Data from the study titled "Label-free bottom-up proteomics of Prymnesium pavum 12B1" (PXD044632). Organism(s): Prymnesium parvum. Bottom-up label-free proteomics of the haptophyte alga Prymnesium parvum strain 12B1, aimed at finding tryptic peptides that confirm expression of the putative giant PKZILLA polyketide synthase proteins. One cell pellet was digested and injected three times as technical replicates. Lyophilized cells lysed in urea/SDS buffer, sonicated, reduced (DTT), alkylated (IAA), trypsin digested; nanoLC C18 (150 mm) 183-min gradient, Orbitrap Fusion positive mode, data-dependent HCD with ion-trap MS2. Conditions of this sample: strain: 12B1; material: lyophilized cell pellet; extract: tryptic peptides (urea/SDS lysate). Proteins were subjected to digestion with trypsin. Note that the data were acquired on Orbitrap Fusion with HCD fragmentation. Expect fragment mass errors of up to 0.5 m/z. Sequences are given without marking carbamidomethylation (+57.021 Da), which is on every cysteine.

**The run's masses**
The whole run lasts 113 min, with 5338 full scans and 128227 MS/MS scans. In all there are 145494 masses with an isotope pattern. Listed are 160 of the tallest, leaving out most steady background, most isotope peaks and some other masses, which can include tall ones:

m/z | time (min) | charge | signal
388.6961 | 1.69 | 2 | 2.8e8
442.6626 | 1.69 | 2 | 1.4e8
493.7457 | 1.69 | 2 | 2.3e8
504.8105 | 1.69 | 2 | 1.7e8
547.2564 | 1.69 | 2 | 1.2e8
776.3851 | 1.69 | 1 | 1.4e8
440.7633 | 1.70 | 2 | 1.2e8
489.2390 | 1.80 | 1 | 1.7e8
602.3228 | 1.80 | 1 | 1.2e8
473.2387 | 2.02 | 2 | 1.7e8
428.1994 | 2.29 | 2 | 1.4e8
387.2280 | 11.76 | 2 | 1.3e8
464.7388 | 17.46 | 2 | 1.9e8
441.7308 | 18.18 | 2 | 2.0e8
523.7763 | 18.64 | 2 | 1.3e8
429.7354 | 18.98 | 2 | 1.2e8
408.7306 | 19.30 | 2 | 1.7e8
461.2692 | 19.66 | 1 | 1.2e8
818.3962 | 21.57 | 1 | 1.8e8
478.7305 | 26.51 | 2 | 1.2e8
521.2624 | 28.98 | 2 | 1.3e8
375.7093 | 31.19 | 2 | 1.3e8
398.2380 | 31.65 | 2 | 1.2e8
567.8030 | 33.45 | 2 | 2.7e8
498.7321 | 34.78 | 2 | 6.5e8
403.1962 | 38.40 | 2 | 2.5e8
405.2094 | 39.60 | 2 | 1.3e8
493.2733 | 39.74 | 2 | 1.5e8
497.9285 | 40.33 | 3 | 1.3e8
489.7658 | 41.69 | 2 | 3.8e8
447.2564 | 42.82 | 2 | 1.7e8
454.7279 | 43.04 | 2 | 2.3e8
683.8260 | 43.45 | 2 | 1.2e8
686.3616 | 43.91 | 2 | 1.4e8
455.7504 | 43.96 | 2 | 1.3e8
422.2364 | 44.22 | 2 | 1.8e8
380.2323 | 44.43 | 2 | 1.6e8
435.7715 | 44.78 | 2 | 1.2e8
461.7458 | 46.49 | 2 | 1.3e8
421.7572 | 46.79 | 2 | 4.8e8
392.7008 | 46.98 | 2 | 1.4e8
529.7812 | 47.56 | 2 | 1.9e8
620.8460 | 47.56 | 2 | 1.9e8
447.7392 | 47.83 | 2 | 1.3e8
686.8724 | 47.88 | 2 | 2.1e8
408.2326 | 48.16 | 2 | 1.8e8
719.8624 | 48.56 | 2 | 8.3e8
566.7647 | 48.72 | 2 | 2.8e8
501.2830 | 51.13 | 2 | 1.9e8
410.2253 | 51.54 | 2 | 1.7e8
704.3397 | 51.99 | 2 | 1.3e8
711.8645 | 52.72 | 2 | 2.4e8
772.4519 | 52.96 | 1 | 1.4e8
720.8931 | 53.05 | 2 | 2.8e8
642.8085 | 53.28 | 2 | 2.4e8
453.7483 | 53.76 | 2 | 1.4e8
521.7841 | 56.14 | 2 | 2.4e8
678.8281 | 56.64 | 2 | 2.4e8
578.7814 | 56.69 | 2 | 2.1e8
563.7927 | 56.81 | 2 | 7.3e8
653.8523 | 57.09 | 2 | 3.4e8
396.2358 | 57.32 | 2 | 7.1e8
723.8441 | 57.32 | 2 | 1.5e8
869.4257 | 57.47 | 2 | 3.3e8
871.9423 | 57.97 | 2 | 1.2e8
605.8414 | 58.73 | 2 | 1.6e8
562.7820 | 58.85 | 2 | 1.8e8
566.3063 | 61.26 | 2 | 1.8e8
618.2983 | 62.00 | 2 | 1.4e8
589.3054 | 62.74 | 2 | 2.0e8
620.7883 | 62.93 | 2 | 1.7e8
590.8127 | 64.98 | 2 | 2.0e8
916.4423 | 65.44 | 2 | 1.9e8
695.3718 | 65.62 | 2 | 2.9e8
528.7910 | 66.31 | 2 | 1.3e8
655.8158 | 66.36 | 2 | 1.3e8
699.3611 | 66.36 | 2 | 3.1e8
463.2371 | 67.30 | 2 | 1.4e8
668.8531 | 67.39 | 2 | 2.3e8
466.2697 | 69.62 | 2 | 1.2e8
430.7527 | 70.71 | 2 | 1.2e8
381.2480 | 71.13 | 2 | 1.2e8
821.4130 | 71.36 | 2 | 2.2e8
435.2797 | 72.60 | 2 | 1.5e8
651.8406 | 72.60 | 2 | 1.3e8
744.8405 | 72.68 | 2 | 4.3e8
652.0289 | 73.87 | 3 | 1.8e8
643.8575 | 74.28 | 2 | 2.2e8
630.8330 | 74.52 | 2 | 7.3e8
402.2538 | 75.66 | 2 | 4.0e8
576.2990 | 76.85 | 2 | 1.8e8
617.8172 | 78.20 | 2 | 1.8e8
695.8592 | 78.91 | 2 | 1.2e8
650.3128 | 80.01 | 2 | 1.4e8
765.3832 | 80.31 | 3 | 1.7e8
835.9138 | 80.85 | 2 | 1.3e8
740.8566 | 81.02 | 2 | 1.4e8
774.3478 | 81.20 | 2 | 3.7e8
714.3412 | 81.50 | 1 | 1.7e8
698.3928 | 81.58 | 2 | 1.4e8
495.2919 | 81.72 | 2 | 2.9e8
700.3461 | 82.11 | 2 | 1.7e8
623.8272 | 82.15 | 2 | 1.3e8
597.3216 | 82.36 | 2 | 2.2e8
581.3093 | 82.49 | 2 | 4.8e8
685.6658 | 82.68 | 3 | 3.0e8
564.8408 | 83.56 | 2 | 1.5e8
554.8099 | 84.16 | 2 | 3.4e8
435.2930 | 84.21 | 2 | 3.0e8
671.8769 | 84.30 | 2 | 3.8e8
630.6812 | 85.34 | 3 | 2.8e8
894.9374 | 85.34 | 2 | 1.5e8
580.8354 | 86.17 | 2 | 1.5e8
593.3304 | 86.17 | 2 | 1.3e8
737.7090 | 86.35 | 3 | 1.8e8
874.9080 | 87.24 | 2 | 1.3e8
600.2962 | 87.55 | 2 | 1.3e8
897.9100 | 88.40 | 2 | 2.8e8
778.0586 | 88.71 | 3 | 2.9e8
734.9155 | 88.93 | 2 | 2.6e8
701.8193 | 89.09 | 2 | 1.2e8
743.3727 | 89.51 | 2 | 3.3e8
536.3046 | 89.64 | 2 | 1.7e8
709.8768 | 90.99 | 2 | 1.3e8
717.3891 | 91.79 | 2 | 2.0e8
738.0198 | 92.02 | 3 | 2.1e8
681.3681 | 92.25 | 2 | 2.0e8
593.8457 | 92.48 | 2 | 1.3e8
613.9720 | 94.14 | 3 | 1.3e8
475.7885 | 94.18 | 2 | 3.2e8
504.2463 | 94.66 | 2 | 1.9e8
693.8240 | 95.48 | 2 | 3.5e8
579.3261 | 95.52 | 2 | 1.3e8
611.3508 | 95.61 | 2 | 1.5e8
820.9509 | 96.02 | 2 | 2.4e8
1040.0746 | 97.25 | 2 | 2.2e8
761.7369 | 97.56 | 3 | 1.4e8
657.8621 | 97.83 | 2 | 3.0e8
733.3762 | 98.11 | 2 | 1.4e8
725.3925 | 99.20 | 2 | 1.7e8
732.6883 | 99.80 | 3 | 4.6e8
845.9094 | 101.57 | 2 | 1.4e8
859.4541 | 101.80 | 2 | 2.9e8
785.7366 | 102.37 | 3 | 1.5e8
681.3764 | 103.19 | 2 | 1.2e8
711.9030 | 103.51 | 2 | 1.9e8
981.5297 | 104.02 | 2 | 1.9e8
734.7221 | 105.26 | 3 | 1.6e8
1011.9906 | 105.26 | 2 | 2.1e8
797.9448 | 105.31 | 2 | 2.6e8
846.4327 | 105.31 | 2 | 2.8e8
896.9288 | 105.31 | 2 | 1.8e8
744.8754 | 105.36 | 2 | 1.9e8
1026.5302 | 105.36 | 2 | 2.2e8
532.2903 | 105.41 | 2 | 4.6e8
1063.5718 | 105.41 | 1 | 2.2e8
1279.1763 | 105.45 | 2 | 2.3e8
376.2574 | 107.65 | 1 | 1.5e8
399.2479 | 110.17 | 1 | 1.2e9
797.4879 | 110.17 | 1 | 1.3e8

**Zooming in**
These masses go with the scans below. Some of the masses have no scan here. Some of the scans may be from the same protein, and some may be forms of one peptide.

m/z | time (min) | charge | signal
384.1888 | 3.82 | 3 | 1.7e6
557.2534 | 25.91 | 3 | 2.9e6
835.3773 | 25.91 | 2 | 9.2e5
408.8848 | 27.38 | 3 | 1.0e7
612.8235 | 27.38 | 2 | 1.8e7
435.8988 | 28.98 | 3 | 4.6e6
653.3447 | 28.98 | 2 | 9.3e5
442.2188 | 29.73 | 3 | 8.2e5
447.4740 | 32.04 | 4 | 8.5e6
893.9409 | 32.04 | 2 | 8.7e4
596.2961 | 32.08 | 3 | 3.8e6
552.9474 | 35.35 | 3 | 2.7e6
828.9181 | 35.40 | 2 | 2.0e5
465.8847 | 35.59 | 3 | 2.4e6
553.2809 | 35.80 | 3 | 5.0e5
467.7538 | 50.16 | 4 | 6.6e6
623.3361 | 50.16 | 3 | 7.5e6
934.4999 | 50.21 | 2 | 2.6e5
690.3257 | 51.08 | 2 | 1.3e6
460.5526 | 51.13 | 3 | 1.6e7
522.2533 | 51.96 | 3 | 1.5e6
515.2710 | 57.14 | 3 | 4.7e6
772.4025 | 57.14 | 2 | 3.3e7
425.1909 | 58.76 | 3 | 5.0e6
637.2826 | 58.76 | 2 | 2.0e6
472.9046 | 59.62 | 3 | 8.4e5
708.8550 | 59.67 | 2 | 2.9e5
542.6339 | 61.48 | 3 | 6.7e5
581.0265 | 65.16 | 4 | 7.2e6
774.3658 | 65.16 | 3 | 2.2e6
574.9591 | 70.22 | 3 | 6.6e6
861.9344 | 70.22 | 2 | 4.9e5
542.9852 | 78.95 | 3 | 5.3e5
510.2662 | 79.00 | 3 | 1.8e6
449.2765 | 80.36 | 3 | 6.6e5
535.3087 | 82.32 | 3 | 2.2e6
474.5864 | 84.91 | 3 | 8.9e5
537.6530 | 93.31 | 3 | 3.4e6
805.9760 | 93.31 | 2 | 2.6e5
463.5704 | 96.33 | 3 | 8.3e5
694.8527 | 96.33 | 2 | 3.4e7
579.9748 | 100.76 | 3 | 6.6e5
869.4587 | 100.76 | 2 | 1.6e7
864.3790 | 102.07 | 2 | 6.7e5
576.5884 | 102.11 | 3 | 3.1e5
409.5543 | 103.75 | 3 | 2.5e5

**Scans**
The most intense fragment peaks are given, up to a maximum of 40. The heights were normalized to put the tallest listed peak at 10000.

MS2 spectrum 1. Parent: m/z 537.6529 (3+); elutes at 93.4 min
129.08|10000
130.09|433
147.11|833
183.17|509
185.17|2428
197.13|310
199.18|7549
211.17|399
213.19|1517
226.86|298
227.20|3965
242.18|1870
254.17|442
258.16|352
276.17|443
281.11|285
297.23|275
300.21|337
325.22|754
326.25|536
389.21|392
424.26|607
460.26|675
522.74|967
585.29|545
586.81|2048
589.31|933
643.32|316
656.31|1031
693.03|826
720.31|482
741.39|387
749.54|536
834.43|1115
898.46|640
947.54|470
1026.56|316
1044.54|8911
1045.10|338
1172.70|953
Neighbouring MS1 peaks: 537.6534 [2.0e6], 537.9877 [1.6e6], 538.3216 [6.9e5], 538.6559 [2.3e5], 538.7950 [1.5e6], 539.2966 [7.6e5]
Ions assigned: 129.08: y1-H2O; 147.11: y1; 199.18: a2; 227.20: b2; 258.16: y2-H2O; 276.17: y2; 326.25: b3; 389.21: y3; 460.26: y4; 522.74: y9^2+; 586.81: y10^2+; 589.31: y5; 643.32: y11^2+; 693.03: y12^2+; 720.31: y6; 834.43: y7; 947.54: y8; 1026.56: y9-H2O; 1044.54: y9; 1172.70: y10
Leading candidate: LLVLKPLNMEALEK
Match confidence: 0.99
Protein: ABC transporter domain-containing protein (AB1Y20_017959, A0AB34JM39)

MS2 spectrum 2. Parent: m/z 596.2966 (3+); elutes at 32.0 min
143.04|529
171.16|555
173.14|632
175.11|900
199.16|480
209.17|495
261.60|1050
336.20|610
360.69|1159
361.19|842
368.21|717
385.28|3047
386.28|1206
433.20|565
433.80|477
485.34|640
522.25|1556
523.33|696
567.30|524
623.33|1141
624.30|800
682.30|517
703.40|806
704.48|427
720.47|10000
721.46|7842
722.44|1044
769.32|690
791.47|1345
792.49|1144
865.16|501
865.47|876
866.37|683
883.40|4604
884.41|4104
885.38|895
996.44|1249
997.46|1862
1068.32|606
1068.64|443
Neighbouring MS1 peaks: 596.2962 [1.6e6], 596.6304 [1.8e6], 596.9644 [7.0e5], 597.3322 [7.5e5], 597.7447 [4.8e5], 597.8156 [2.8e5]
Ions assigned: 143.04: b2; 175.11: y1; 261.60: y4^2+; 360.69: y6^2+; 368.21: y3-NH3; 385.28: y3; 433.20: b9-H2O^2+; 522.25: y4; 523.33: y4 isotope; 567.30: b6; 623.33: y5; 682.30: b7; 703.40: y6-NH3; 704.48: y6-NH3 isotope; 720.47: y6; 769.32: b8; 791.47: y7; 883.40: b9; 996.44: b10
Leading candidate: AATDHADSNLAPTHPIR
Match confidence: 0.99
Protein: 14-3-3 domain-containing protein (AB1Y20_000121, A0AB34K6X7)

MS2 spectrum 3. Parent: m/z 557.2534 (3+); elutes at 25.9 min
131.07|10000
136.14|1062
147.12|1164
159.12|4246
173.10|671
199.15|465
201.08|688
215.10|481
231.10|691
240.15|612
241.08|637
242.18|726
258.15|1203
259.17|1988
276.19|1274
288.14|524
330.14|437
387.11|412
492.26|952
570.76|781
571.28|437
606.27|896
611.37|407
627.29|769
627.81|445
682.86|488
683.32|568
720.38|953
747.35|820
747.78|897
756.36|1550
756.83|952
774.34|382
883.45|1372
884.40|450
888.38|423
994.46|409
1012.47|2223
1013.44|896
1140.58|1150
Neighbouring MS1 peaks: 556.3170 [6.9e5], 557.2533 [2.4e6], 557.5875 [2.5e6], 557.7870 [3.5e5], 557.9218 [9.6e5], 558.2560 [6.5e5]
Ions assigned: 131.07: a2; 136.14: immonium Y; 147.12: y1; 159.12: b2; 258.15: y2-H2O; 259.17: y2-NH3; 276.19: y2; 288.14: b3; 492.26: y4; 570.76: y9^2+; 606.27: y5; 627.29: y10^2+; 682.86: y11-H2O^2+; 720.38: y6; 747.35: y12-H2O^2+; 756.36: y12^2+; 883.45: y7; 884.40: y7 isotope; 994.46: y8-H2O; 1012.47: y8; 1013.44: y8 isotope; 1140.58: y9
Leading candidate: SAEEIKEYNNSEEK
Match confidence: 0.99
Protein: CCT-theta (AB1Y20_011007, A0AB34IKJ1)

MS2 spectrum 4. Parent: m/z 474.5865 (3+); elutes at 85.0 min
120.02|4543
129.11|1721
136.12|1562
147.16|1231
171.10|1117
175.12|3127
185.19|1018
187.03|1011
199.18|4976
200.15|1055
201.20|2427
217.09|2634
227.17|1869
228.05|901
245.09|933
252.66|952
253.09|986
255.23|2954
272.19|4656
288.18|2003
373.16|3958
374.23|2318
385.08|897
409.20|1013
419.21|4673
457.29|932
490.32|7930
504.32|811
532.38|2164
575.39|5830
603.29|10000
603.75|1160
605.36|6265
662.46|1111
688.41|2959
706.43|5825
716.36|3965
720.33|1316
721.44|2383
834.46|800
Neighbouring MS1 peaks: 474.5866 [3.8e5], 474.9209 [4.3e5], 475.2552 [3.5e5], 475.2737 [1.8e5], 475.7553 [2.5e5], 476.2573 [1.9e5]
Ions assigned: 120.02: immonium F; 175.12: y1; 253.09: b2-NH3; 255.23: y2-NH3; 272.19: y2; 385.08: b3; 409.20: b7^2+; 419.21: y3; 490.32: y4; 504.32: a4; 532.38: b4; 603.29: b5; 605.36: y5; 706.43: y6; 716.36: b6
Leading candidate: LRDFAITDAFPR
Match confidence: 0.99
Protein: Uncharacterized protein (AB1Y20_016997, A0AB34I833)

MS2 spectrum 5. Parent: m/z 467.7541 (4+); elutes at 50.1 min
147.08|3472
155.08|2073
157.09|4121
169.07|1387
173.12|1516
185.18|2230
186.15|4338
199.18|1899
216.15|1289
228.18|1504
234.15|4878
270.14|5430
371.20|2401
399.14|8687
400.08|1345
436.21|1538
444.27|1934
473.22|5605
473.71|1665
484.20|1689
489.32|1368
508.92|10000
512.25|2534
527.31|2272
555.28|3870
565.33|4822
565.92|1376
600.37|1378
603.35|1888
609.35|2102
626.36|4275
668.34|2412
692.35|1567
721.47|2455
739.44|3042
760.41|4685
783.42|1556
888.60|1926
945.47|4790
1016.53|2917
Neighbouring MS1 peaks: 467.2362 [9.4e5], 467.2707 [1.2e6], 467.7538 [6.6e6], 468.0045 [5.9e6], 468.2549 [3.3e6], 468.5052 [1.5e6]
Ions assigned: 147.08: y1; 216.15: y2-H2O; 228.18: b2; 234.15: y2; 444.27: y4; 473.22: y8^2+; 508.92: y9^2+; 555.28: b11^2+; 565.33: y10^2+; 600.37: y5; 609.35: b6-NH3; 626.36: b6; 721.47: b7-H2O; 739.44: b7; 760.41: y6; 888.60: y7; 945.47: y8; 1016.53: y9
Leading candidate: VKPGDEILAGQCRPLSK
Match confidence: 0.99
Protein: Small ribosomal subunit protein uS17 (AB1Y20_013317, A0AB34IKV7)

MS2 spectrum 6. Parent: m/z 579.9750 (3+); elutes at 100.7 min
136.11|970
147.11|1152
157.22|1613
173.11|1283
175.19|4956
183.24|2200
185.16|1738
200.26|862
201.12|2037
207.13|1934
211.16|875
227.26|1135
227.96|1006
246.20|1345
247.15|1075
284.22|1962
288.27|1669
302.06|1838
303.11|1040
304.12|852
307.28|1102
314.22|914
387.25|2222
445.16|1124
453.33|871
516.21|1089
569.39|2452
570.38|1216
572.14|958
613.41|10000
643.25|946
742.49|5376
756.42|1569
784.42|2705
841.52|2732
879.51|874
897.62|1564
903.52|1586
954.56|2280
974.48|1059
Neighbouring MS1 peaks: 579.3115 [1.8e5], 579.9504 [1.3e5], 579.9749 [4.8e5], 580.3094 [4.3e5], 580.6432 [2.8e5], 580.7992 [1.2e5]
Ions assigned: 157.22: y1-H2O; 175.19: y1; 200.26: a2; 211.16: b2-NH3; 288.27: y2; 307.28: y5^2+; 387.25: y3; 445.16: b4; 516.21: y4; 613.41: y5; 742.49: y6; 784.42: b7; 841.52: y7; 879.51: b8-H2O; 897.62: b8; 954.56: y8
Leading candidate: INGCPIELVEPEVLR
Match confidence: 0.99
Protein: 40S ribosomal protein S16 (AB1Y20_002025, A0AB34J7Y0)

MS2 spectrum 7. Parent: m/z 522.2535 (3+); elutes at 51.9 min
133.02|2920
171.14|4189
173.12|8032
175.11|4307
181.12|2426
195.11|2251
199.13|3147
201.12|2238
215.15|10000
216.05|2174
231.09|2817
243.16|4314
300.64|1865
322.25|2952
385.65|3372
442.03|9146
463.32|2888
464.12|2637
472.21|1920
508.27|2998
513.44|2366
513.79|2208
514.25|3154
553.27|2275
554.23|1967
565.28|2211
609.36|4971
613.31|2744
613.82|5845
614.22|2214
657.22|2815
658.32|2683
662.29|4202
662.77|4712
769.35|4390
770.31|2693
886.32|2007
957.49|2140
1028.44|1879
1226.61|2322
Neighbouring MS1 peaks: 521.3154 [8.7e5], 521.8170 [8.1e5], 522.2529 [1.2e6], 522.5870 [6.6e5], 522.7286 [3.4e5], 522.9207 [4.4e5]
Ions assigned: 175.11: y1; 215.15: a2; 243.16: b2; 300.64: y4^2+; 322.25: b3-H2O; 385.65: y6^2+; 442.03: y12^3+; 463.32: y3; 514.25: y9^2+; 609.36: b6; 613.31: y11^2+; 657.22: y5; 662.29: y12^2+
Leading candidate: LEPPTAADLGHCQR
Match confidence: 0.99
Protein: CCT-theta (AB1Y20_011007, A0AB34IKJ1)

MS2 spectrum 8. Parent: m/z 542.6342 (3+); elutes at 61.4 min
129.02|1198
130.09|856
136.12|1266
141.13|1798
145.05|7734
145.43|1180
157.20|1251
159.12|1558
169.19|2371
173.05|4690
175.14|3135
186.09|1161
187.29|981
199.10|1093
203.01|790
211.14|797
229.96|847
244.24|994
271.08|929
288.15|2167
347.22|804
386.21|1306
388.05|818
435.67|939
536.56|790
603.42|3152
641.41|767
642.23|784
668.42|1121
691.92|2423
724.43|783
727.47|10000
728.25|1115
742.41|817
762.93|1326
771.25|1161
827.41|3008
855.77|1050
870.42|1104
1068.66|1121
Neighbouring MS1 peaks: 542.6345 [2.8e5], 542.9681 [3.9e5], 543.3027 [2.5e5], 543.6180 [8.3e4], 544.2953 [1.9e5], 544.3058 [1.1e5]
Ions assigned: 145.05: a2; 157.20: y1-H2O; 173.05: b2; 175.14: y1; 244.24: b3; 288.15: y2; 386.21: y7^2+; 536.56: p-H2O^3+; 603.42: y5; 691.92: y13^2+; 724.43: b8-H2O; 727.47: y14^2+; 742.41: b8; 762.93: y15^2+; 771.25: y7; 1068.66: y10
Leading candidate: TAASARPSLPASVELR
Match confidence: 0.99
Protein: NAD(P)-binding domain-containing protein (AB1Y20_008754, A0AB34IUB5)

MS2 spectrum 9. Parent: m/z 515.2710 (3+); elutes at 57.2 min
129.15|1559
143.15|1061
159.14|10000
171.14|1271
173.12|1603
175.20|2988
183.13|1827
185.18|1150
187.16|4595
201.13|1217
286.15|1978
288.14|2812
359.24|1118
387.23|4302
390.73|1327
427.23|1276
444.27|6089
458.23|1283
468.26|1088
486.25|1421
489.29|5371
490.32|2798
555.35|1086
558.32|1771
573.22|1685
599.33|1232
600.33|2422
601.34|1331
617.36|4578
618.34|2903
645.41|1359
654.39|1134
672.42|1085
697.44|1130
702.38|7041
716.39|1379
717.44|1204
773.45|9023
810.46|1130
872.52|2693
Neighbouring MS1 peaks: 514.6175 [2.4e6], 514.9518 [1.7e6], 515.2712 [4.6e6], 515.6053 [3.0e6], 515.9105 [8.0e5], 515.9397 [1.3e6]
Ions assigned: 159.14: a2; 175.20: y1; 187.16: b2; 286.15: b3; 359.24: a4; 387.23: b4 or y8^2+; 427.23: y4-NH3; 444.27: y4; 458.23: b5; 486.25: y10^2+; 555.35: b6-H2O; 558.32: y5; 573.22: b6; 599.33: b13^2+; 645.41: y6; 654.39: b7-H2O; 672.42: b7; 702.38: y7; 773.45: y8; 872.52: y9
Leading candidate: SVVTADVVAGSNPTAR
Match confidence: 0.99
Protein: 60S ribosomal protein L27 (AB1Y20_004269, A0AB34J9C9)

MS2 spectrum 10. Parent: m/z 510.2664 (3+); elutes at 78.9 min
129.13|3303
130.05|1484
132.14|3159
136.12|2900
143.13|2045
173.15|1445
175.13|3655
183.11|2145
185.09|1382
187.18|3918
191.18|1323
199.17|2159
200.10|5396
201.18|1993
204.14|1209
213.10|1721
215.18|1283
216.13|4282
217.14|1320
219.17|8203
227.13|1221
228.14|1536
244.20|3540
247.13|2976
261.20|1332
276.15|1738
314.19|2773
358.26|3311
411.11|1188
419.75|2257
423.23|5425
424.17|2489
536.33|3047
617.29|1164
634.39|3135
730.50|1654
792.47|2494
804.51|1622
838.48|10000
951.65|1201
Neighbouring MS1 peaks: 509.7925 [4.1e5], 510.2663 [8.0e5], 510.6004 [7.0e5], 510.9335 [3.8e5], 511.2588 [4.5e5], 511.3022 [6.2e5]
Ions assigned: 175.13: y1; 219.17: a2; 247.13: b2; 314.19: y5^2+; 411.11: y3; 419.75: y7^2+; 838.48: y7; 951.65: y8
Leading candidate: FVISMLPNSEHVR
Match confidence: 0.90
Other contenders: GWQEGLQLMKPGGK, 0.05
More than one peptide fits the precursor and some of the fragments.
Protein: 3-hydroxyisobutyrate dehydrogenase (AB1Y20_018599, A0AB34JP71)

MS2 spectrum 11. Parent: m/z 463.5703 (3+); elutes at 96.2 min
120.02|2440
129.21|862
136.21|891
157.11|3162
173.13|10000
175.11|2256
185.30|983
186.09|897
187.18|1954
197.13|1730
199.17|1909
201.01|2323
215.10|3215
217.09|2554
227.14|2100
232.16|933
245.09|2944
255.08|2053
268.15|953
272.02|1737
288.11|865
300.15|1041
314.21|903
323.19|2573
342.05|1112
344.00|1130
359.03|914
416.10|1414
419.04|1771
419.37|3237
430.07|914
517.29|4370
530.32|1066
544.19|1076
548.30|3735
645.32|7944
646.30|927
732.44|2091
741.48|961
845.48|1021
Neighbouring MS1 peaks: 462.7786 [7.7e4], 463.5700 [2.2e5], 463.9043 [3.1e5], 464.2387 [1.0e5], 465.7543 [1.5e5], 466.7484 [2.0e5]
Ions assigned: 120.02: immonium F; 157.11: y1-H2O; 173.13: a2; 175.11: y1; 201.01: b2; 255.08: y2-NH3; 272.02: y2; 300.15: b3; 323.19: y5^2+; 419.37: y3; 530.32: y4-H2O; 544.19: b5; 548.30: y4; 645.32: y5; 646.30: y5 isotope; 732.44: y6; 845.48: y7
Leading candidate: SIVDELSPEFPR
Match confidence: 0.99
Protein: Guanine nucleotide-binding protein subunit beta-like protein (AB1Y20_019284, A0AB34JS27)

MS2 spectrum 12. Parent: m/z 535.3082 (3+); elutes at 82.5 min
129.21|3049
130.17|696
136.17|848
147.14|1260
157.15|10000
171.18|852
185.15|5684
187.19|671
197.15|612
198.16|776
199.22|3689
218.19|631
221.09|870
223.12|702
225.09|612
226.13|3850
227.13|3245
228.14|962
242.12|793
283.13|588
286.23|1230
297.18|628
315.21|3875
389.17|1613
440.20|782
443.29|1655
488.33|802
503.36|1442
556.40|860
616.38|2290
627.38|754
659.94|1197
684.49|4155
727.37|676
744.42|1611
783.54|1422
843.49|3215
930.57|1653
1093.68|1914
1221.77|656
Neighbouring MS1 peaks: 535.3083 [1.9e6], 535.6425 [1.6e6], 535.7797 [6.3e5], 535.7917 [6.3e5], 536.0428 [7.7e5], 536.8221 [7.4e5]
Ions assigned: 129.21: y1-H2O; 136.17: immonium Y; 147.14: y1; 157.15: a2; 185.15: b2; 218.19: y2; 286.23: b3; 297.18: y3-H2O; 315.21: y3; 443.29: y4; 556.40: y5; 627.38: y6; 659.94: y12^2+; 684.49: y7; 783.54: y8; 930.57: y9; 1093.68: y10; 1221.77: y11
Leading candidate: AITPQYFVGAIKPAK
Match confidence: 0.99
Protein: Methyltransferase type 11 domain-containing protein (AB1Y20_001905, A0AB34J6E6)

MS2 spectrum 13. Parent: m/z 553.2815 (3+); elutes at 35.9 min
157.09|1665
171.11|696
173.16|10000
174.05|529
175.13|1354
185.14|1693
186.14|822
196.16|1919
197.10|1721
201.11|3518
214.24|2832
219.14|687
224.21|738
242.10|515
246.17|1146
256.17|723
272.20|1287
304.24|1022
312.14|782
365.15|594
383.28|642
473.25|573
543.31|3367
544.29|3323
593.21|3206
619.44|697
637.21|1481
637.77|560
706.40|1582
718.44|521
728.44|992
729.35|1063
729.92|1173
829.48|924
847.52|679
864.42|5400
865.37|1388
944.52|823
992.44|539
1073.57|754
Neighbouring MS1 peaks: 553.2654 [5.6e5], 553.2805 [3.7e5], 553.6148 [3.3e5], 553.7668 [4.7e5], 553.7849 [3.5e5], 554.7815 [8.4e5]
Ions assigned: 157.09: y1-H2O; 173.16: a2; 175.13: y1; 201.11: b2; 246.17: y2; 272.20: b3; 543.31: y5; 637.21: y12^2+; 728.44: y7; 729.35: y14^2+; 829.48: y8 or b8; 944.52: y9; 1073.57: y10
Leading candidate: TVALAEEDTGKPAEAR
Match confidence: 0.99
Protein: Uncharacterized protein (AB1Y20_000321, A0AB34K5Z8)

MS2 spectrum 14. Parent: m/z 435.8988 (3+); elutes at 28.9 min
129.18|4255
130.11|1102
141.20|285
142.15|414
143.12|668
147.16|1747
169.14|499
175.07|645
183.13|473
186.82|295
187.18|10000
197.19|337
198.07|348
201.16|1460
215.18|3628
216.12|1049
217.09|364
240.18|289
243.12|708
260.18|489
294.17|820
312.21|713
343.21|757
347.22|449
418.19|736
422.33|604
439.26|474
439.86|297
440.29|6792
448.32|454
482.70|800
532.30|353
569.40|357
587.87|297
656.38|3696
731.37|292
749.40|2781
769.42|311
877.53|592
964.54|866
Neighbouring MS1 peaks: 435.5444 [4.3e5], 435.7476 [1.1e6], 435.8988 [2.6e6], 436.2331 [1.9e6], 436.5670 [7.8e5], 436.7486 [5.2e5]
Ions assigned: 129.18: y1-H2O; 147.16: y1; 215.18: a2; 243.12: b2; 260.18: y2; 343.21: y3-H2O; 439.26: y8^2+; 448.32: y4; 482.70: y9^2+; 532.30: y10^2+; 587.87: y11-H2O^2+; 731.37: y7-H2O; 749.40: y7; 877.53: y8; 964.54: y9
Leading candidate: LEVSKGEDSTLK
Match confidence: 0.99
Protein: START domain-containing protein (AB1Y20_020435, A0AB34JXC6)

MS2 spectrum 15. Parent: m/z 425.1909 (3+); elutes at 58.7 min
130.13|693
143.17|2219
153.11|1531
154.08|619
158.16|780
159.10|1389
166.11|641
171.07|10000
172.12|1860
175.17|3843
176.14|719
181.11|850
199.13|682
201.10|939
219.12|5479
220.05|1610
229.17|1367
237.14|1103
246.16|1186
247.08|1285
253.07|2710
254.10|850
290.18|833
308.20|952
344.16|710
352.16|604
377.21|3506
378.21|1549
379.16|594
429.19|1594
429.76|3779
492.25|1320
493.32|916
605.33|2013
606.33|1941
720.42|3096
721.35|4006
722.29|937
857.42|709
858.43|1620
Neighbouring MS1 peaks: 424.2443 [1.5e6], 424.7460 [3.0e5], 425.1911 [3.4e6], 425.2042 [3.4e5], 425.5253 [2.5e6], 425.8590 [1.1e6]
Ions assigned: 158.16: y1-NH3; 175.17: y1; 219.12: a2; 229.17: y2-NH3 or b2-H2O; 246.16: y2; 247.08: b2; 290.18: a3; 377.21: y3; 429.19: y7^2+; 492.25: y4; 605.33: y5; 720.42: y6; 857.42: y7
Leading candidate: DMAVHDLDMAR
Match confidence: 0.99
Protein: Inositol 2-dehydrogenase (AB1Y20_012288, A0AB34K2N9)

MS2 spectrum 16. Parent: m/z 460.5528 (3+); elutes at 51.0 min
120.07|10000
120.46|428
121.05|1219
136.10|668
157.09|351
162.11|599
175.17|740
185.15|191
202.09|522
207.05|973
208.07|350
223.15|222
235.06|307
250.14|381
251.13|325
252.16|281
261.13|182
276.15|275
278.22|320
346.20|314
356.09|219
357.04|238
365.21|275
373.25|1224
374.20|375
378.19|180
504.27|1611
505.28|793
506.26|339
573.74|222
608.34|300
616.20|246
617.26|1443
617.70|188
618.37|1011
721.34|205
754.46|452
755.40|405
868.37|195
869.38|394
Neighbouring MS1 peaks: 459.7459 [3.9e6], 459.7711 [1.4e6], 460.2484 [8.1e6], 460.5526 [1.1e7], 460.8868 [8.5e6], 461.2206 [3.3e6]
Ions assigned: 120.07: immonium F; 136.10: immonium Y; 157.09: y1-H2O; 175.17: y1; 207.05: a2; 235.06: b2; 276.15: y2; 373.25: y3; 374.20: y3 isotope; 504.27: y4; 617.26: y5 or y10^2+; 754.46: y6; 868.37: y7
Leading candidate: FSNYNHIMPTR
Match confidence: 0.99
Protein: 60S ribosomal protein L27 (AB1Y20_004269, A0AB34J9C9)

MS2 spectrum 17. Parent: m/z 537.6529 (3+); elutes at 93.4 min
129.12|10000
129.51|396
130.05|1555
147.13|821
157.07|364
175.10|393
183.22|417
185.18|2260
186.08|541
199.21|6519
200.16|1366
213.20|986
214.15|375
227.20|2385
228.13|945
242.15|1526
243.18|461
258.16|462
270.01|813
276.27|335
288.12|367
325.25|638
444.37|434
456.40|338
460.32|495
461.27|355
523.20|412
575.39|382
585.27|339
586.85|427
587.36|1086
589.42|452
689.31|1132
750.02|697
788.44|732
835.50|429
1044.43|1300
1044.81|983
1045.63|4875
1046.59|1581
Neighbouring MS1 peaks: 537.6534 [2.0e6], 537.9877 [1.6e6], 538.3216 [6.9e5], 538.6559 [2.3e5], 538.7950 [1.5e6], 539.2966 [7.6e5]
Same precursor as scan 1 and at about the same time. Shared peaks include scan 1's b2, y1, y2, y4, y5, y9 and y10^2+.
Ions assigned: 129.12: y1-H2O; 147.13: y1; 199.21: a2; 227.20: b2; 258.16: y2-H2O; 276.27: y2; 460.32: y4; 586.85: y10^2+; 589.42: y5; 1044.43: y9
Leading candidate: LLVLKPLNMEALEK
Match confidence: 0.99
Protein: ABC transporter domain-containing protein (AB1Y20_017959, A0AB34JM39)

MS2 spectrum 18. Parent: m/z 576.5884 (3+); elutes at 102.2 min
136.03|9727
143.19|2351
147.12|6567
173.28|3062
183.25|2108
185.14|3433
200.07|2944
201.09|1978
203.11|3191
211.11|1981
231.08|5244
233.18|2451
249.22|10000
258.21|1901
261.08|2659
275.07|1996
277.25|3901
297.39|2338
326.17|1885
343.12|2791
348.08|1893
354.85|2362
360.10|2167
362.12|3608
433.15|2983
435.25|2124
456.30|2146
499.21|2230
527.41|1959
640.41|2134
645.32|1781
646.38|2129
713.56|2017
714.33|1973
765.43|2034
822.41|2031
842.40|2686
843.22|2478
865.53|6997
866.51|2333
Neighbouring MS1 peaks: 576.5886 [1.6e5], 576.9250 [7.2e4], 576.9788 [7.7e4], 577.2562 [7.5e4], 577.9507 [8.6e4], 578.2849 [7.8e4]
Ions assigned: 147.12: y1; 203.11: a2; 231.08: b2; 258.21: y2-NH3; 275.07: y2; 360.10: b3; 435.25: y3; 499.21: b10-H2O^2+; 645.32: b6; 842.40: y6
Leading candidate: TEELGDVAAEFMCQK
Match confidence: 0.99
Protein: leucine--tRNA ligase (AB1Y20_009959, A0AB34K324)

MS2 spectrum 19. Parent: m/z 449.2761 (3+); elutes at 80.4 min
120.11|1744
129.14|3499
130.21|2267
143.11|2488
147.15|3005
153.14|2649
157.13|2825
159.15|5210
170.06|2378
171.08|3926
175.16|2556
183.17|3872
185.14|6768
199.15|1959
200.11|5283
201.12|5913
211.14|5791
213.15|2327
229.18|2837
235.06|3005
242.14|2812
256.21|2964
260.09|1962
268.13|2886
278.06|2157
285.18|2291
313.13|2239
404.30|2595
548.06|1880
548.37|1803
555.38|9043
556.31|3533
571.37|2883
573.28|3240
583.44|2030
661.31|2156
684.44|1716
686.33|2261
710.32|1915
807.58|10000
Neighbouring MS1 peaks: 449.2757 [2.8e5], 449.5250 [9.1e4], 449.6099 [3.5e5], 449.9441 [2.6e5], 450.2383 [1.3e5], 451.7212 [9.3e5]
Ions assigned: 129.14: y1-H2O; 143.11: a2; 147.15: y1; 153.14: b2-H2O; 157.13: b4^2+; 171.08: b2; 242.14: b3; 260.09: y2; 285.18: a4; 313.13: b4; 404.30: y7^2+; 555.38: y5-H2O; 556.31: y5-H2O isotope; 573.28: y5; 710.32: y6; 807.58: y7
Leading candidate: LGAALLPHAELLK
Match confidence: 0.99
Protein: HEAT repeat-containing protein 1 (AB1Y20_011697, A0AB34IH33)

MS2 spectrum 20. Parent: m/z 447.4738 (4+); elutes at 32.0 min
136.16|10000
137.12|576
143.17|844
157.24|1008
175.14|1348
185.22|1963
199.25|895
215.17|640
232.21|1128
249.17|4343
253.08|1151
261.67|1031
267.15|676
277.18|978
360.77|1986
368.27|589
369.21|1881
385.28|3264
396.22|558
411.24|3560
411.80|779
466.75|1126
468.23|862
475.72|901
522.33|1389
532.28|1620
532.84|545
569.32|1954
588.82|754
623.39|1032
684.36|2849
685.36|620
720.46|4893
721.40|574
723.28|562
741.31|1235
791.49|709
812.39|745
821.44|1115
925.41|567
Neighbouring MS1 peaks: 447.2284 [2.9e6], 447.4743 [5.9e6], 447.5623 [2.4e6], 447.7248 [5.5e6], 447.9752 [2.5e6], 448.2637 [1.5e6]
Same neutral mass as scan 2, in a different charge state and at about the same time. Shared peaks include that scan's y1, y3, y4, y4^2+, y5, y6, y6^2+ and y7.
Ions assigned: 143.17: b2; 175.14: y1; 261.67: y4^2+; 360.77: y6^2+; 368.27: y3-NH3; 369.21: y10^3+; 385.28: y3; 396.22: y7^2+; 468.23: a5 or b14^3+; 522.33: y4; 623.39: y5; 720.46: y6; 721.40: y6 isotope; 741.31: b15-H2O^2+ or a8; 791.49: y7
Leading candidate: AATDHADSNLAPTHPIR
Match confidence: 0.99
Protein: 14-3-3 domain-containing protein (AB1Y20_000121, A0AB34K6X7)

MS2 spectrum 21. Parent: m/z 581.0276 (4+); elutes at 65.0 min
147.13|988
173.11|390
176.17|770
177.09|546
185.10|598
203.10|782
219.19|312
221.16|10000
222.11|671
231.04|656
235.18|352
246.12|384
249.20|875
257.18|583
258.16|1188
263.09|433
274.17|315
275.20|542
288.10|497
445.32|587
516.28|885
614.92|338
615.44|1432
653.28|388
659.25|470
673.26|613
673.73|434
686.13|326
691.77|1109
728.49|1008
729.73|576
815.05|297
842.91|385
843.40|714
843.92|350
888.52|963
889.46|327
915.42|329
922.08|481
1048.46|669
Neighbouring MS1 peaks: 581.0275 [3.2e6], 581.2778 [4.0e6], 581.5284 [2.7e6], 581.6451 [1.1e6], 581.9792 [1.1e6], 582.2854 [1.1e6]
Ions assigned: 147.13: y1; 221.16: a2; 249.20: b2; 257.18: y2-H2O; 258.16: y2-NH3; 275.20: y2; 445.32: y4; 516.28: y5; 615.44: y6; 691.77: y19^3+; 728.49: y7; 842.91: y15^2+; 888.52: y8; 889.46: y8 isotope; 922.08: y17^2+
Leading candidate: TFDDGTADRPYGHCIVAGIQK
Match confidence: 0.99
Protein: 60S ribosomal protein L27 (AB1Y20_004269, A0AB34J9C9)

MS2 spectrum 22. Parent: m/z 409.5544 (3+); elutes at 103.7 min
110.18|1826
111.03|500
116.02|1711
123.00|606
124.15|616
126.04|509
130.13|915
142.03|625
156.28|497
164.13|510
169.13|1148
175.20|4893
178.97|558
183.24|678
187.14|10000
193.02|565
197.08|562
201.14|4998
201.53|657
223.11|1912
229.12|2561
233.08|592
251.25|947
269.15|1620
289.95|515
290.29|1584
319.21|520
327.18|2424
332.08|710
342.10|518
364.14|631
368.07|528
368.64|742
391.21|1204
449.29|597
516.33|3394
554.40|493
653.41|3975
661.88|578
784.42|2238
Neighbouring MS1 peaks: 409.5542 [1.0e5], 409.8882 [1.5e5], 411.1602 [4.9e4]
Ions assigned: 110.18: immonium H; 175.20: y1; 187.14: a2; 197.08: b2-H2O; 290.29: y2; 327.18: y5^2+; 449.29: y7^2+; 516.33: y4; 554.40: y9-H2O^2+; 653.41: y5; 784.42: y6
Leading candidate: TLDLMHLLDR
Match confidence: 0.99
Protein: ABC transporter domain-containing protein (AB1Y20_017959, A0AB34JM39)

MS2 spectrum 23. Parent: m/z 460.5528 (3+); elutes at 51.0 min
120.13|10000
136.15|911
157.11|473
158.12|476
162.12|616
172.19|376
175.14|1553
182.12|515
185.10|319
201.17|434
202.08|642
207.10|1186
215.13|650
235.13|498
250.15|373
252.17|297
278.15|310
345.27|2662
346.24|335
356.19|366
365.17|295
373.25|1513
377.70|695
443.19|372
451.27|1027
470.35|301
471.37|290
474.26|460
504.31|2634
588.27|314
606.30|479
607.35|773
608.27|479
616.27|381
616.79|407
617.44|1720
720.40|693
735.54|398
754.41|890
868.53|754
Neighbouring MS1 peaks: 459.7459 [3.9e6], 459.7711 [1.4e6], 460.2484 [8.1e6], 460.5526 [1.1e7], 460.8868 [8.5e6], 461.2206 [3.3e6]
The same precursor as scan 16 and at about the same time. Shared peaks include that scan's b2, y1, y3, y4, y6 and y7.
Ions assigned: 120.13: immonium F; 136.15: immonium Y; 157.11: y1-H2O; 158.12: y1-NH3; 175.14: y1; 207.10: a2; 235.13: b2; 356.19: y3-NH3; 373.25: y3; 377.70: y6^2+; 504.31: y4; 616.79: y10^2+; 617.44: y5; 754.41: y6; 868.53: y7
Leading candidate: FSNYNHIMPTR
Match confidence: 0.99
Protein: 60S ribosomal protein L27 (AB1Y20_004269, A0AB34J9C9)

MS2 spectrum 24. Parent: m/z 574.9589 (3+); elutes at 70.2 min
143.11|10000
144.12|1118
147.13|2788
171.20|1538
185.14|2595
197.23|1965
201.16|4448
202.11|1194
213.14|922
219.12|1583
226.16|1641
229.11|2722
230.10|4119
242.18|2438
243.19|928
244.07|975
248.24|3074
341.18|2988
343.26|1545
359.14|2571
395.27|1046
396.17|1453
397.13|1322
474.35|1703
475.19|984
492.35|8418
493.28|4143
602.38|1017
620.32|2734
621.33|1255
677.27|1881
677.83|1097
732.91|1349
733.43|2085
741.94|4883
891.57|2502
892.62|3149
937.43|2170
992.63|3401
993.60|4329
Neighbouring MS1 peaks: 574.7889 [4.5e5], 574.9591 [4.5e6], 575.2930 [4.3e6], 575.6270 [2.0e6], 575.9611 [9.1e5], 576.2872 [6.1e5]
Ions assigned: 143.11: b2; 147.13: y1; 242.18: b3; 248.24: y2; 343.26: a4; 395.27: y3; 474.35: y4-H2O; 492.35: y4; 602.38: y5-H2O; 620.32: y5 or y11^2+; 677.27: y12^2+; 733.43: y6; 891.57: y8; 992.63: y9
Leading candidate: AAVENDMTGTLKPFTK
Match confidence: 0.99
Protein: Uncharacterized protein (AB1Y20_009951, A0AB34K5Z0)

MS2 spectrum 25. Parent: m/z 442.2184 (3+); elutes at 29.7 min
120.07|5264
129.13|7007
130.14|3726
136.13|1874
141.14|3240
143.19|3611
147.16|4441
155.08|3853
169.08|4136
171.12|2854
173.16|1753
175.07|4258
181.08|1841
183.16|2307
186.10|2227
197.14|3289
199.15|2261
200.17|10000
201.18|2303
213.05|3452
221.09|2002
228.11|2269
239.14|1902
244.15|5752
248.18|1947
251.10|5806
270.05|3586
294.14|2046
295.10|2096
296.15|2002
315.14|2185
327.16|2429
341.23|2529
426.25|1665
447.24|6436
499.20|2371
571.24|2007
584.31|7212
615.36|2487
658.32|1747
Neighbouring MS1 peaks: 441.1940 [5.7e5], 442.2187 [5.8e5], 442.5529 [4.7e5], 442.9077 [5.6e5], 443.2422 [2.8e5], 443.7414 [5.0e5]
Ions assigned: 129.13: y1-H2O; 147.16: y1; 200.17: a2; 228.11: b2; 248.18: y2; 426.25: b4; 499.20: y9^2+; 571.24: y5
Leading candidate: NITPDNVADHTK
Match confidence: 0.99
Protein: Histone deacetylase (AB1Y20_019297, A0AB34JU83)

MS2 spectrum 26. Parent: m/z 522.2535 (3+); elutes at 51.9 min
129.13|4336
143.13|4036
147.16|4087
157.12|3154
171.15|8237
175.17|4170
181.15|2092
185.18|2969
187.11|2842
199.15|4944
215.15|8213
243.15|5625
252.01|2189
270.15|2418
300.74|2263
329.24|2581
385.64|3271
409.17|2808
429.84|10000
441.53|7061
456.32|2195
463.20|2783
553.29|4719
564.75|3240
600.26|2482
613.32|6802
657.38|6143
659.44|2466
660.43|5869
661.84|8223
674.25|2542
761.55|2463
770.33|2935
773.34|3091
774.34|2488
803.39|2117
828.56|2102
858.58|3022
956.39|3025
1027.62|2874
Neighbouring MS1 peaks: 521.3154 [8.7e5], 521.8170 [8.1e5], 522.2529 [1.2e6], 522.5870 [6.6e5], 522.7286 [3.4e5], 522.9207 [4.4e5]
The same precursor as scan 7 and at about the same time. Recurring here: that scan's b2, y1, y3, y4^2+, y5, y11^2+ and y12^2+.
Ions assigned: 157.12: y1-H2O; 175.17: y1; 215.15: a2; 243.15: b2; 300.74: y4^2+; 329.24: y5^2+; 463.20: y3; 564.75: y10^2+; 600.26: y4; 613.32: y11^2+; 657.38: y5; 661.84: y12^2+; 770.33: y6; 956.39: y8; 1027.62: y9
Leading candidate: LEPPTAADLGHCQR
Match confidence: 0.99
Protein: CCT-theta (AB1Y20_011007, A0AB34IKJ1)

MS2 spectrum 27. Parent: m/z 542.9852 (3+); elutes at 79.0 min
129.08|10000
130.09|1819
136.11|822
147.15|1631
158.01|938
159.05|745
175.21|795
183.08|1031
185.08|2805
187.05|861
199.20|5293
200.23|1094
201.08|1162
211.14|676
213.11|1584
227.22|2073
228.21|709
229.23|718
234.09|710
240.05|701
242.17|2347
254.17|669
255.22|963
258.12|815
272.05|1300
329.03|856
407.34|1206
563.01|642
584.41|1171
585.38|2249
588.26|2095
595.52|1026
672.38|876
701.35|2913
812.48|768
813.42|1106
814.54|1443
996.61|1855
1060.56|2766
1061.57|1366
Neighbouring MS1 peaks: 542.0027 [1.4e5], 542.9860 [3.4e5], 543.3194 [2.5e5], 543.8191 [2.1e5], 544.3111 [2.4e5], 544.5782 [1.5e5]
Compared with scan 1, the neutral mass is about 16.00 Da heavier. The peaks in common include that scan's b2 and y1. Shifted by that mass, divided by the ion's charge: that scan's y9 to 1060.56, y12^2+ to 701.35.
Ions assigned: 129.08: y1-H2O; 147.15: y1; 199.20: a2; 227.22: b2; 258.12: y2-H2O; 584.41: b10^2+; 701.35: y12^2+; 1060.56: y9; 1061.57: y9 isotope
Leading candidate: LLVLKPLNM[Oxidation]EALEK
Match confidence: 0.90
Protein: ABC transporter domain-containing protein (AB1Y20_017959, A0AB34JM39)

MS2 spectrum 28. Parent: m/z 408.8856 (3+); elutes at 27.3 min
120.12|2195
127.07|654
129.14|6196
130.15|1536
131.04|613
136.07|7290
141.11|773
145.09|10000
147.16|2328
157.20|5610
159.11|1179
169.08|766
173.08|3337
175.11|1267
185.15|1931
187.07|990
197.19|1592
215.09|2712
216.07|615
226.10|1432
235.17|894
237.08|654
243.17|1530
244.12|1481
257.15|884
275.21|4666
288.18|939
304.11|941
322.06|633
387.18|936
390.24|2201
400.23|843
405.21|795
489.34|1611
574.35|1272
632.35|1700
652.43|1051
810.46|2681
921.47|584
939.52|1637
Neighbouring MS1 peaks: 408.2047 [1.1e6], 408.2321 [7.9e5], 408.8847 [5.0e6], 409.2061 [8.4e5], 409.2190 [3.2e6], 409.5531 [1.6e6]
Ions assigned: 129.14: y1-H2O; 136.07: immonium Y; 145.09: a2; 147.16: y1; 173.08: b2; 237.08: b5^2+; 257.15: y2-H2O; 275.21: y2; 390.24: y3; 489.34: y4; 652.43: y5; 810.46: y7; 921.47: y8-H2O; 939.52: y8
Leading candidate: TAIEGTYVDKK
Match confidence: 0.99
Protein: Small ribosomal subunit protein uS17 (AB1Y20_013317, A0AB34IKV7)

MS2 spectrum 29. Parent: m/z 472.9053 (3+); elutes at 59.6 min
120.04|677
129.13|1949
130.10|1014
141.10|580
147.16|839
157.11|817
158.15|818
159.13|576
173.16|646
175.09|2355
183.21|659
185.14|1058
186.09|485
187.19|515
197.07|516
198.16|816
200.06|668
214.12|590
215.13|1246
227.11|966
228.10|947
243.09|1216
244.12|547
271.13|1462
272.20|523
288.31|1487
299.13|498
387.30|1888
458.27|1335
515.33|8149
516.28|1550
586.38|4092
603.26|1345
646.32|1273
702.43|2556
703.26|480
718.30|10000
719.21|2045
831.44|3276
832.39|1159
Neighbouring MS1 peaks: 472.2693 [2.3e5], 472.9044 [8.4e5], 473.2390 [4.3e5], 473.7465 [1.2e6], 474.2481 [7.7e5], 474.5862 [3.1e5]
Ions assigned: 157.11: y1-H2O; 158.15: y1-NH3; 175.09: y1; 187.19: b3^2+; 227.11: b2-NH3; 271.13: y2-NH3; 288.31: y2; 387.30: y3; 458.27: y4; 515.33: y5; 516.28: y5 isotope; 586.38: y6; 603.26: b5; 718.30: b6; 719.21: b6 isotope; 831.44: b7; 832.39: b7 isotope
Leading candidate: SREDDDLAGAVLR
Match confidence: 0.99
Protein: NAD(P)-binding domain-containing protein (AB1Y20_008754, A0AB34IUB5)

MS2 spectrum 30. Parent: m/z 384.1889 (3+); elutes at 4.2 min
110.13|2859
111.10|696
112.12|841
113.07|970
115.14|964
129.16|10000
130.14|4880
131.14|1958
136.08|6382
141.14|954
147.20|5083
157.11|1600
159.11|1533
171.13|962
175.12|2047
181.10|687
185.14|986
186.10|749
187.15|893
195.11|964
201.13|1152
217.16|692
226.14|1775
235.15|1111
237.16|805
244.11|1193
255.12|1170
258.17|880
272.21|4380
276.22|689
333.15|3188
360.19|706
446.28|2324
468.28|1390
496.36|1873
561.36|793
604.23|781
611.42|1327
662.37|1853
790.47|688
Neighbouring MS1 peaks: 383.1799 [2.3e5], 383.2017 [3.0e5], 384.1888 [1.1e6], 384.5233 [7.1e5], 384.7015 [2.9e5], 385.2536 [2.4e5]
Ions assigned: 129.16: y1-H2O; 141.14: b2-H2O; 147.20: y1; 159.11: b2; 181.10: b4^2+; 258.17: y2-H2O; 272.21: y5-H2O^2+; 276.22: y2; 333.15: y3; 446.28: y4; 561.36: y5; 662.37: y6; 790.47: y7
Leading candidate: TGSDKTDIGEK
Match confidence: 0.99
Protein: 14-3-3 domain-containing protein (AB1Y20_000121, A0AB34K6X7)

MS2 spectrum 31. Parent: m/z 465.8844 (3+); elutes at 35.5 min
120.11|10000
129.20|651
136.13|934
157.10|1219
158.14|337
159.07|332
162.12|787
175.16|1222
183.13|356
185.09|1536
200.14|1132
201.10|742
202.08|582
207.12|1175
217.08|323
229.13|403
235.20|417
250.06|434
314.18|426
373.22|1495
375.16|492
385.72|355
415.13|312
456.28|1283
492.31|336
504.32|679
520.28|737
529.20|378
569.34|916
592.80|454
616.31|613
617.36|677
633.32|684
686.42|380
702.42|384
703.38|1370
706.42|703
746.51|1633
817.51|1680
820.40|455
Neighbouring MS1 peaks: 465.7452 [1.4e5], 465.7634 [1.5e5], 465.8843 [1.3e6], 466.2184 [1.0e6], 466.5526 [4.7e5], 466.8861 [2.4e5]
Relative to scan 16, this peptide measures about 15.99 Da heavier. Shared peaks include scan 16's b2, y1 and y3. Shifted by that mass: that scan's y4 to 520.28.
Ions assigned: 120.11: immonium F; 136.13: immonium Y; 157.10: y1-H2O; 175.16: y1; 207.12: a2; 217.08: b2-H2O; 235.20: b2; 373.22: y3; 385.72: y6^2+; 520.28: y4; 633.32: y5
Leading candidate: FSNYNHIM[Oxidation]PTR
Match confidence: 0.99
Protein: 60S ribosomal protein L27 (AB1Y20_004269, A0AB34J9C9)

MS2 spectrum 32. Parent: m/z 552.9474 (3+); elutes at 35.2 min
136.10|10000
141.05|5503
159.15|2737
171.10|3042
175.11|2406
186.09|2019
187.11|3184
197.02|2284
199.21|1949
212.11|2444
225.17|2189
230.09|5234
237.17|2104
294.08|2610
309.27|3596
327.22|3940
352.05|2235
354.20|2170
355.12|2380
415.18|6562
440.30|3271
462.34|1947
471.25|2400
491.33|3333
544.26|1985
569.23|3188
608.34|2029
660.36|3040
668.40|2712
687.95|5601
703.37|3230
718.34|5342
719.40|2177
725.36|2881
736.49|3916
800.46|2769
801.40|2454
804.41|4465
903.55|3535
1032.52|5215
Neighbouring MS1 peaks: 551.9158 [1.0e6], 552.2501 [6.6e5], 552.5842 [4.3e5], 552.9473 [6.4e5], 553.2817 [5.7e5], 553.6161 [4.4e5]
Ions assigned: 186.09: b3; 187.11: y2-NH3; 415.18: y4; 491.33: y13^3+; 608.34: b7-NH3; 687.95: y12^2+; 703.37: y6; 718.34: b14-H2O^2+; 736.49: y13^2+; 800.46: y15^2+; 804.41: y7; 903.55: y8; 1032.52: y9
Leading candidate: GGAPTQIEVTCKPNGK
Match confidence: 0.99
Protein: Uncharacterized protein (AB1Y20_015775, A0AB34K162)

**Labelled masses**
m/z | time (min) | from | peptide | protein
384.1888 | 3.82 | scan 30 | TGSDKTDIGEK | 14-3-3 domain-containing protein (A0AB34K6X7)
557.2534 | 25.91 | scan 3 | SAEEIKEYNNSEEK | CCT-theta (A0AB34IKJ1)
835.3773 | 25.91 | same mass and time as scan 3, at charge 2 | SAEEIKEYNNSEEK | CCT-theta (A0AB34IKJ1)
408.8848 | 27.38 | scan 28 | TAIEGTYVDKK | Small ribosomal subunit protein uS17 (A0AB34IKV7)
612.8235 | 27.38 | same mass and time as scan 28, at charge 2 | TAIEGTYVDKK | Small ribosomal subunit protein uS17 (A0AB34IKV7)
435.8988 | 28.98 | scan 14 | LEVSKGEDSTLK | START domain-containing protein (A0AB34JXC6)
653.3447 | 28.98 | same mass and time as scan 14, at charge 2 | LEVSKGEDSTLK | START domain-containing protein (A0AB34JXC6)
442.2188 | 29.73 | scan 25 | NITPDNVADHTK | Histone deacetylase (A0AB34JU83)
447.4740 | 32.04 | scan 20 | AATDHADSNLAPTHPIR | 14-3-3 domain-containing protein (A0AB34K6X7)
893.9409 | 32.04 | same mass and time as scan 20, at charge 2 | AATDHADSNLAPTHPIR | 14-3-3 domain-containing protein (A0AB34K6X7)
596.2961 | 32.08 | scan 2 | AATDHADSNLAPTHPIR | 14-3-3 domain-containing protein (A0AB34K6X7)
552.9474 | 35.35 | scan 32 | GGAPTQIEVTCKPNGK | Uncharacterized protein (A0AB34K162)
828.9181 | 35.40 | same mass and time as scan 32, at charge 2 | GGAPTQIEVTCKPNGK | Uncharacterized protein (A0AB34K162)
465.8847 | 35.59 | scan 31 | FSNYNHIM[Oxidation]PTR | 60S ribosomal protein L27 (A0AB34J9C9)
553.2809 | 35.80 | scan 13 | TVALAEEDTGKPAEAR | Uncharacterized protein (A0AB34K5Z8)
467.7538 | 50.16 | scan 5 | VKPGDEILAGQCRPLSK | Small ribosomal subunit protein uS17 (A0AB34IKV7)
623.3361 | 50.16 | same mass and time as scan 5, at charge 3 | VKPGDEILAGQCRPLSK | Small ribosomal subunit protein uS17 (A0AB34IKV7)
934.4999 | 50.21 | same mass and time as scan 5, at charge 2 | VKPGDEILAGQCRPLSK | Small ribosomal subunit protein uS17 (A0AB34IKV7)
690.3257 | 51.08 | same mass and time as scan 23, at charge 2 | FSNYNHIMPTR | 60S ribosomal protein L27 (A0AB34J9C9)
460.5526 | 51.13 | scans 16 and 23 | FSNYNHIMPTR | 60S ribosomal protein L27 (A0AB34J9C9)
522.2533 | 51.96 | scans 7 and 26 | LEPPTAADLGHCQR | CCT-theta (A0AB34IKJ1)
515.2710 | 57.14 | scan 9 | SVVTADVVAGSNPTAR | 60S ribosomal protein L27 (A0AB34J9C9)
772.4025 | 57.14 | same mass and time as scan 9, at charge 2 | SVVTADVVAGSNPTAR | 60S ribosomal protein L27 (A0AB34J9C9)
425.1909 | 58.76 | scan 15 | DMAVHDLDMAR | Inositol 2-dehydrogenase (A0AB34K2N9)
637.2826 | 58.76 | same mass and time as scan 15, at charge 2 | DMAVHDLDMAR | Inositol 2-dehydrogenase (A0AB34K2N9)
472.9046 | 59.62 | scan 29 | SREDDDLAGAVLR | NAD(P)-binding domain-containing protein (A0AB34IUB5)
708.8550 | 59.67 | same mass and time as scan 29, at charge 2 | SREDDDLAGAVLR | NAD(P)-binding domain-containing protein (A0AB34IUB5)
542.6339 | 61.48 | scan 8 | TAASARPSLPASVELR | NAD(P)-binding domain-containing protein (A0AB34IUB5)
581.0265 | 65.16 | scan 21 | TFDDGTADRPYGHCIVAGIQK | 60S ribosomal protein L27 (A0AB34J9C9)
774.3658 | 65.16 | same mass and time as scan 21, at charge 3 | TFDDGTADRPYGHCIVAGIQK | 60S ribosomal protein L27 (A0AB34J9C9)
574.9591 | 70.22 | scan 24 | AAVENDMTGTLKPFTK | Uncharacterized protein (A0AB34K5Z0)
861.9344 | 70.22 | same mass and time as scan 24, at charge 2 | AAVENDMTGTLKPFTK | Uncharacterized protein (A0AB34K5Z0)
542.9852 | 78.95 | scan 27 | LLVLKPLNM[Oxidation]EALEK | ABC transporter domain-containing protein (A0AB34JM39)
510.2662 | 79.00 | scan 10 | FVISMLPNSEHVR | 3-hydroxyisobutyrate dehydrogenase (A0AB34JP71)
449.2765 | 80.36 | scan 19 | LGAALLPHAELLK | HEAT repeat-containing protein 1 (A0AB34IH33)
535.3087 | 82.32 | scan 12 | AITPQYFVGAIKPAK | Methyltransferase type 11 domain-containing protein (A0AB34J6E6)
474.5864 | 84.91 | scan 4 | LRDFAITDAFPR | Uncharacterized protein (A0AB34I833)
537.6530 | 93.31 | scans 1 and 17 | LLVLKPLNMEALEK | ABC transporter domain-containing protein (A0AB34JM39)
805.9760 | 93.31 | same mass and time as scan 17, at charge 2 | LLVLKPLNMEALEK | ABC transporter domain-containing protein (A0AB34JM39)
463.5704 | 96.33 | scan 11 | SIVDELSPEFPR | Guanine nucleotide-binding protein subunit beta-like protein (A0AB34JS27)
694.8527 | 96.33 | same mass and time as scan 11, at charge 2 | SIVDELSPEFPR | Guanine nucleotide-binding protein subunit beta-like protein (A0AB34JS27)
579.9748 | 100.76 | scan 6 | INGCPIELVEPEVLR | 40S ribosomal protein S16 (A0AB34J7Y0)
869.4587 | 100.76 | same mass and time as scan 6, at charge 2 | INGCPIELVEPEVLR | 40S ribosomal protein S16 (A0AB34J7Y0)
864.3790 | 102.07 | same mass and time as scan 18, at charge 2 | TEELGDVAAEFMCQK | leucine--tRNA ligase (A0AB34K324)
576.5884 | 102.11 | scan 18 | TEELGDVAAEFMCQK | leucine--tRNA ligase (A0AB34K324)
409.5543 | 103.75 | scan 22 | TLDLMHLLDR | ABC transporter domain-containing protein (A0AB34JM39)

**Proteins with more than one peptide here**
- Scans 1, 17, 22 and 27: 2 peptides of ABC transporter domain-containing protein (AB1Y20_017959, A0AB34JM39). These scans cover residues 215-224 and 503-516 of its 680 residues.
- Scans 2, 20 and 30: 2 peptides of 14-3-3 domain-containing protein (AB1Y20_000121, A0AB34K6X7). These scans cover residues 140-150 and 157-173 of its 241 residues.
- Scans 3, 7 and 26: 2 peptides of CCT-theta (AB1Y20_011007, A0AB34IKJ1). These scans cover residues 267-280 and 342-355 of its 545 residues.
- Scans 5 and 28: 2 peptides of Small ribosomal subunit protein uS17 (AB1Y20_013317, A0AB34IKV7). These scans cover residues 55-65 and 125-141 of its 164 residues.
- Scans 8 and 29: 2 peptides of NAD(P)-binding domain-containing protein (AB1Y20_008754, A0AB34IUB5). These scans cover residues 83-98 and 137-149 of its 335 residues.
- Scans 9, 16, 21, 23 and 31: 3 peptides of 60S ribosomal protein L27 (AB1Y20_004269, A0AB34J9C9). These scans cover residues 35-55, 81-91 and 100-115 of its 148 residues.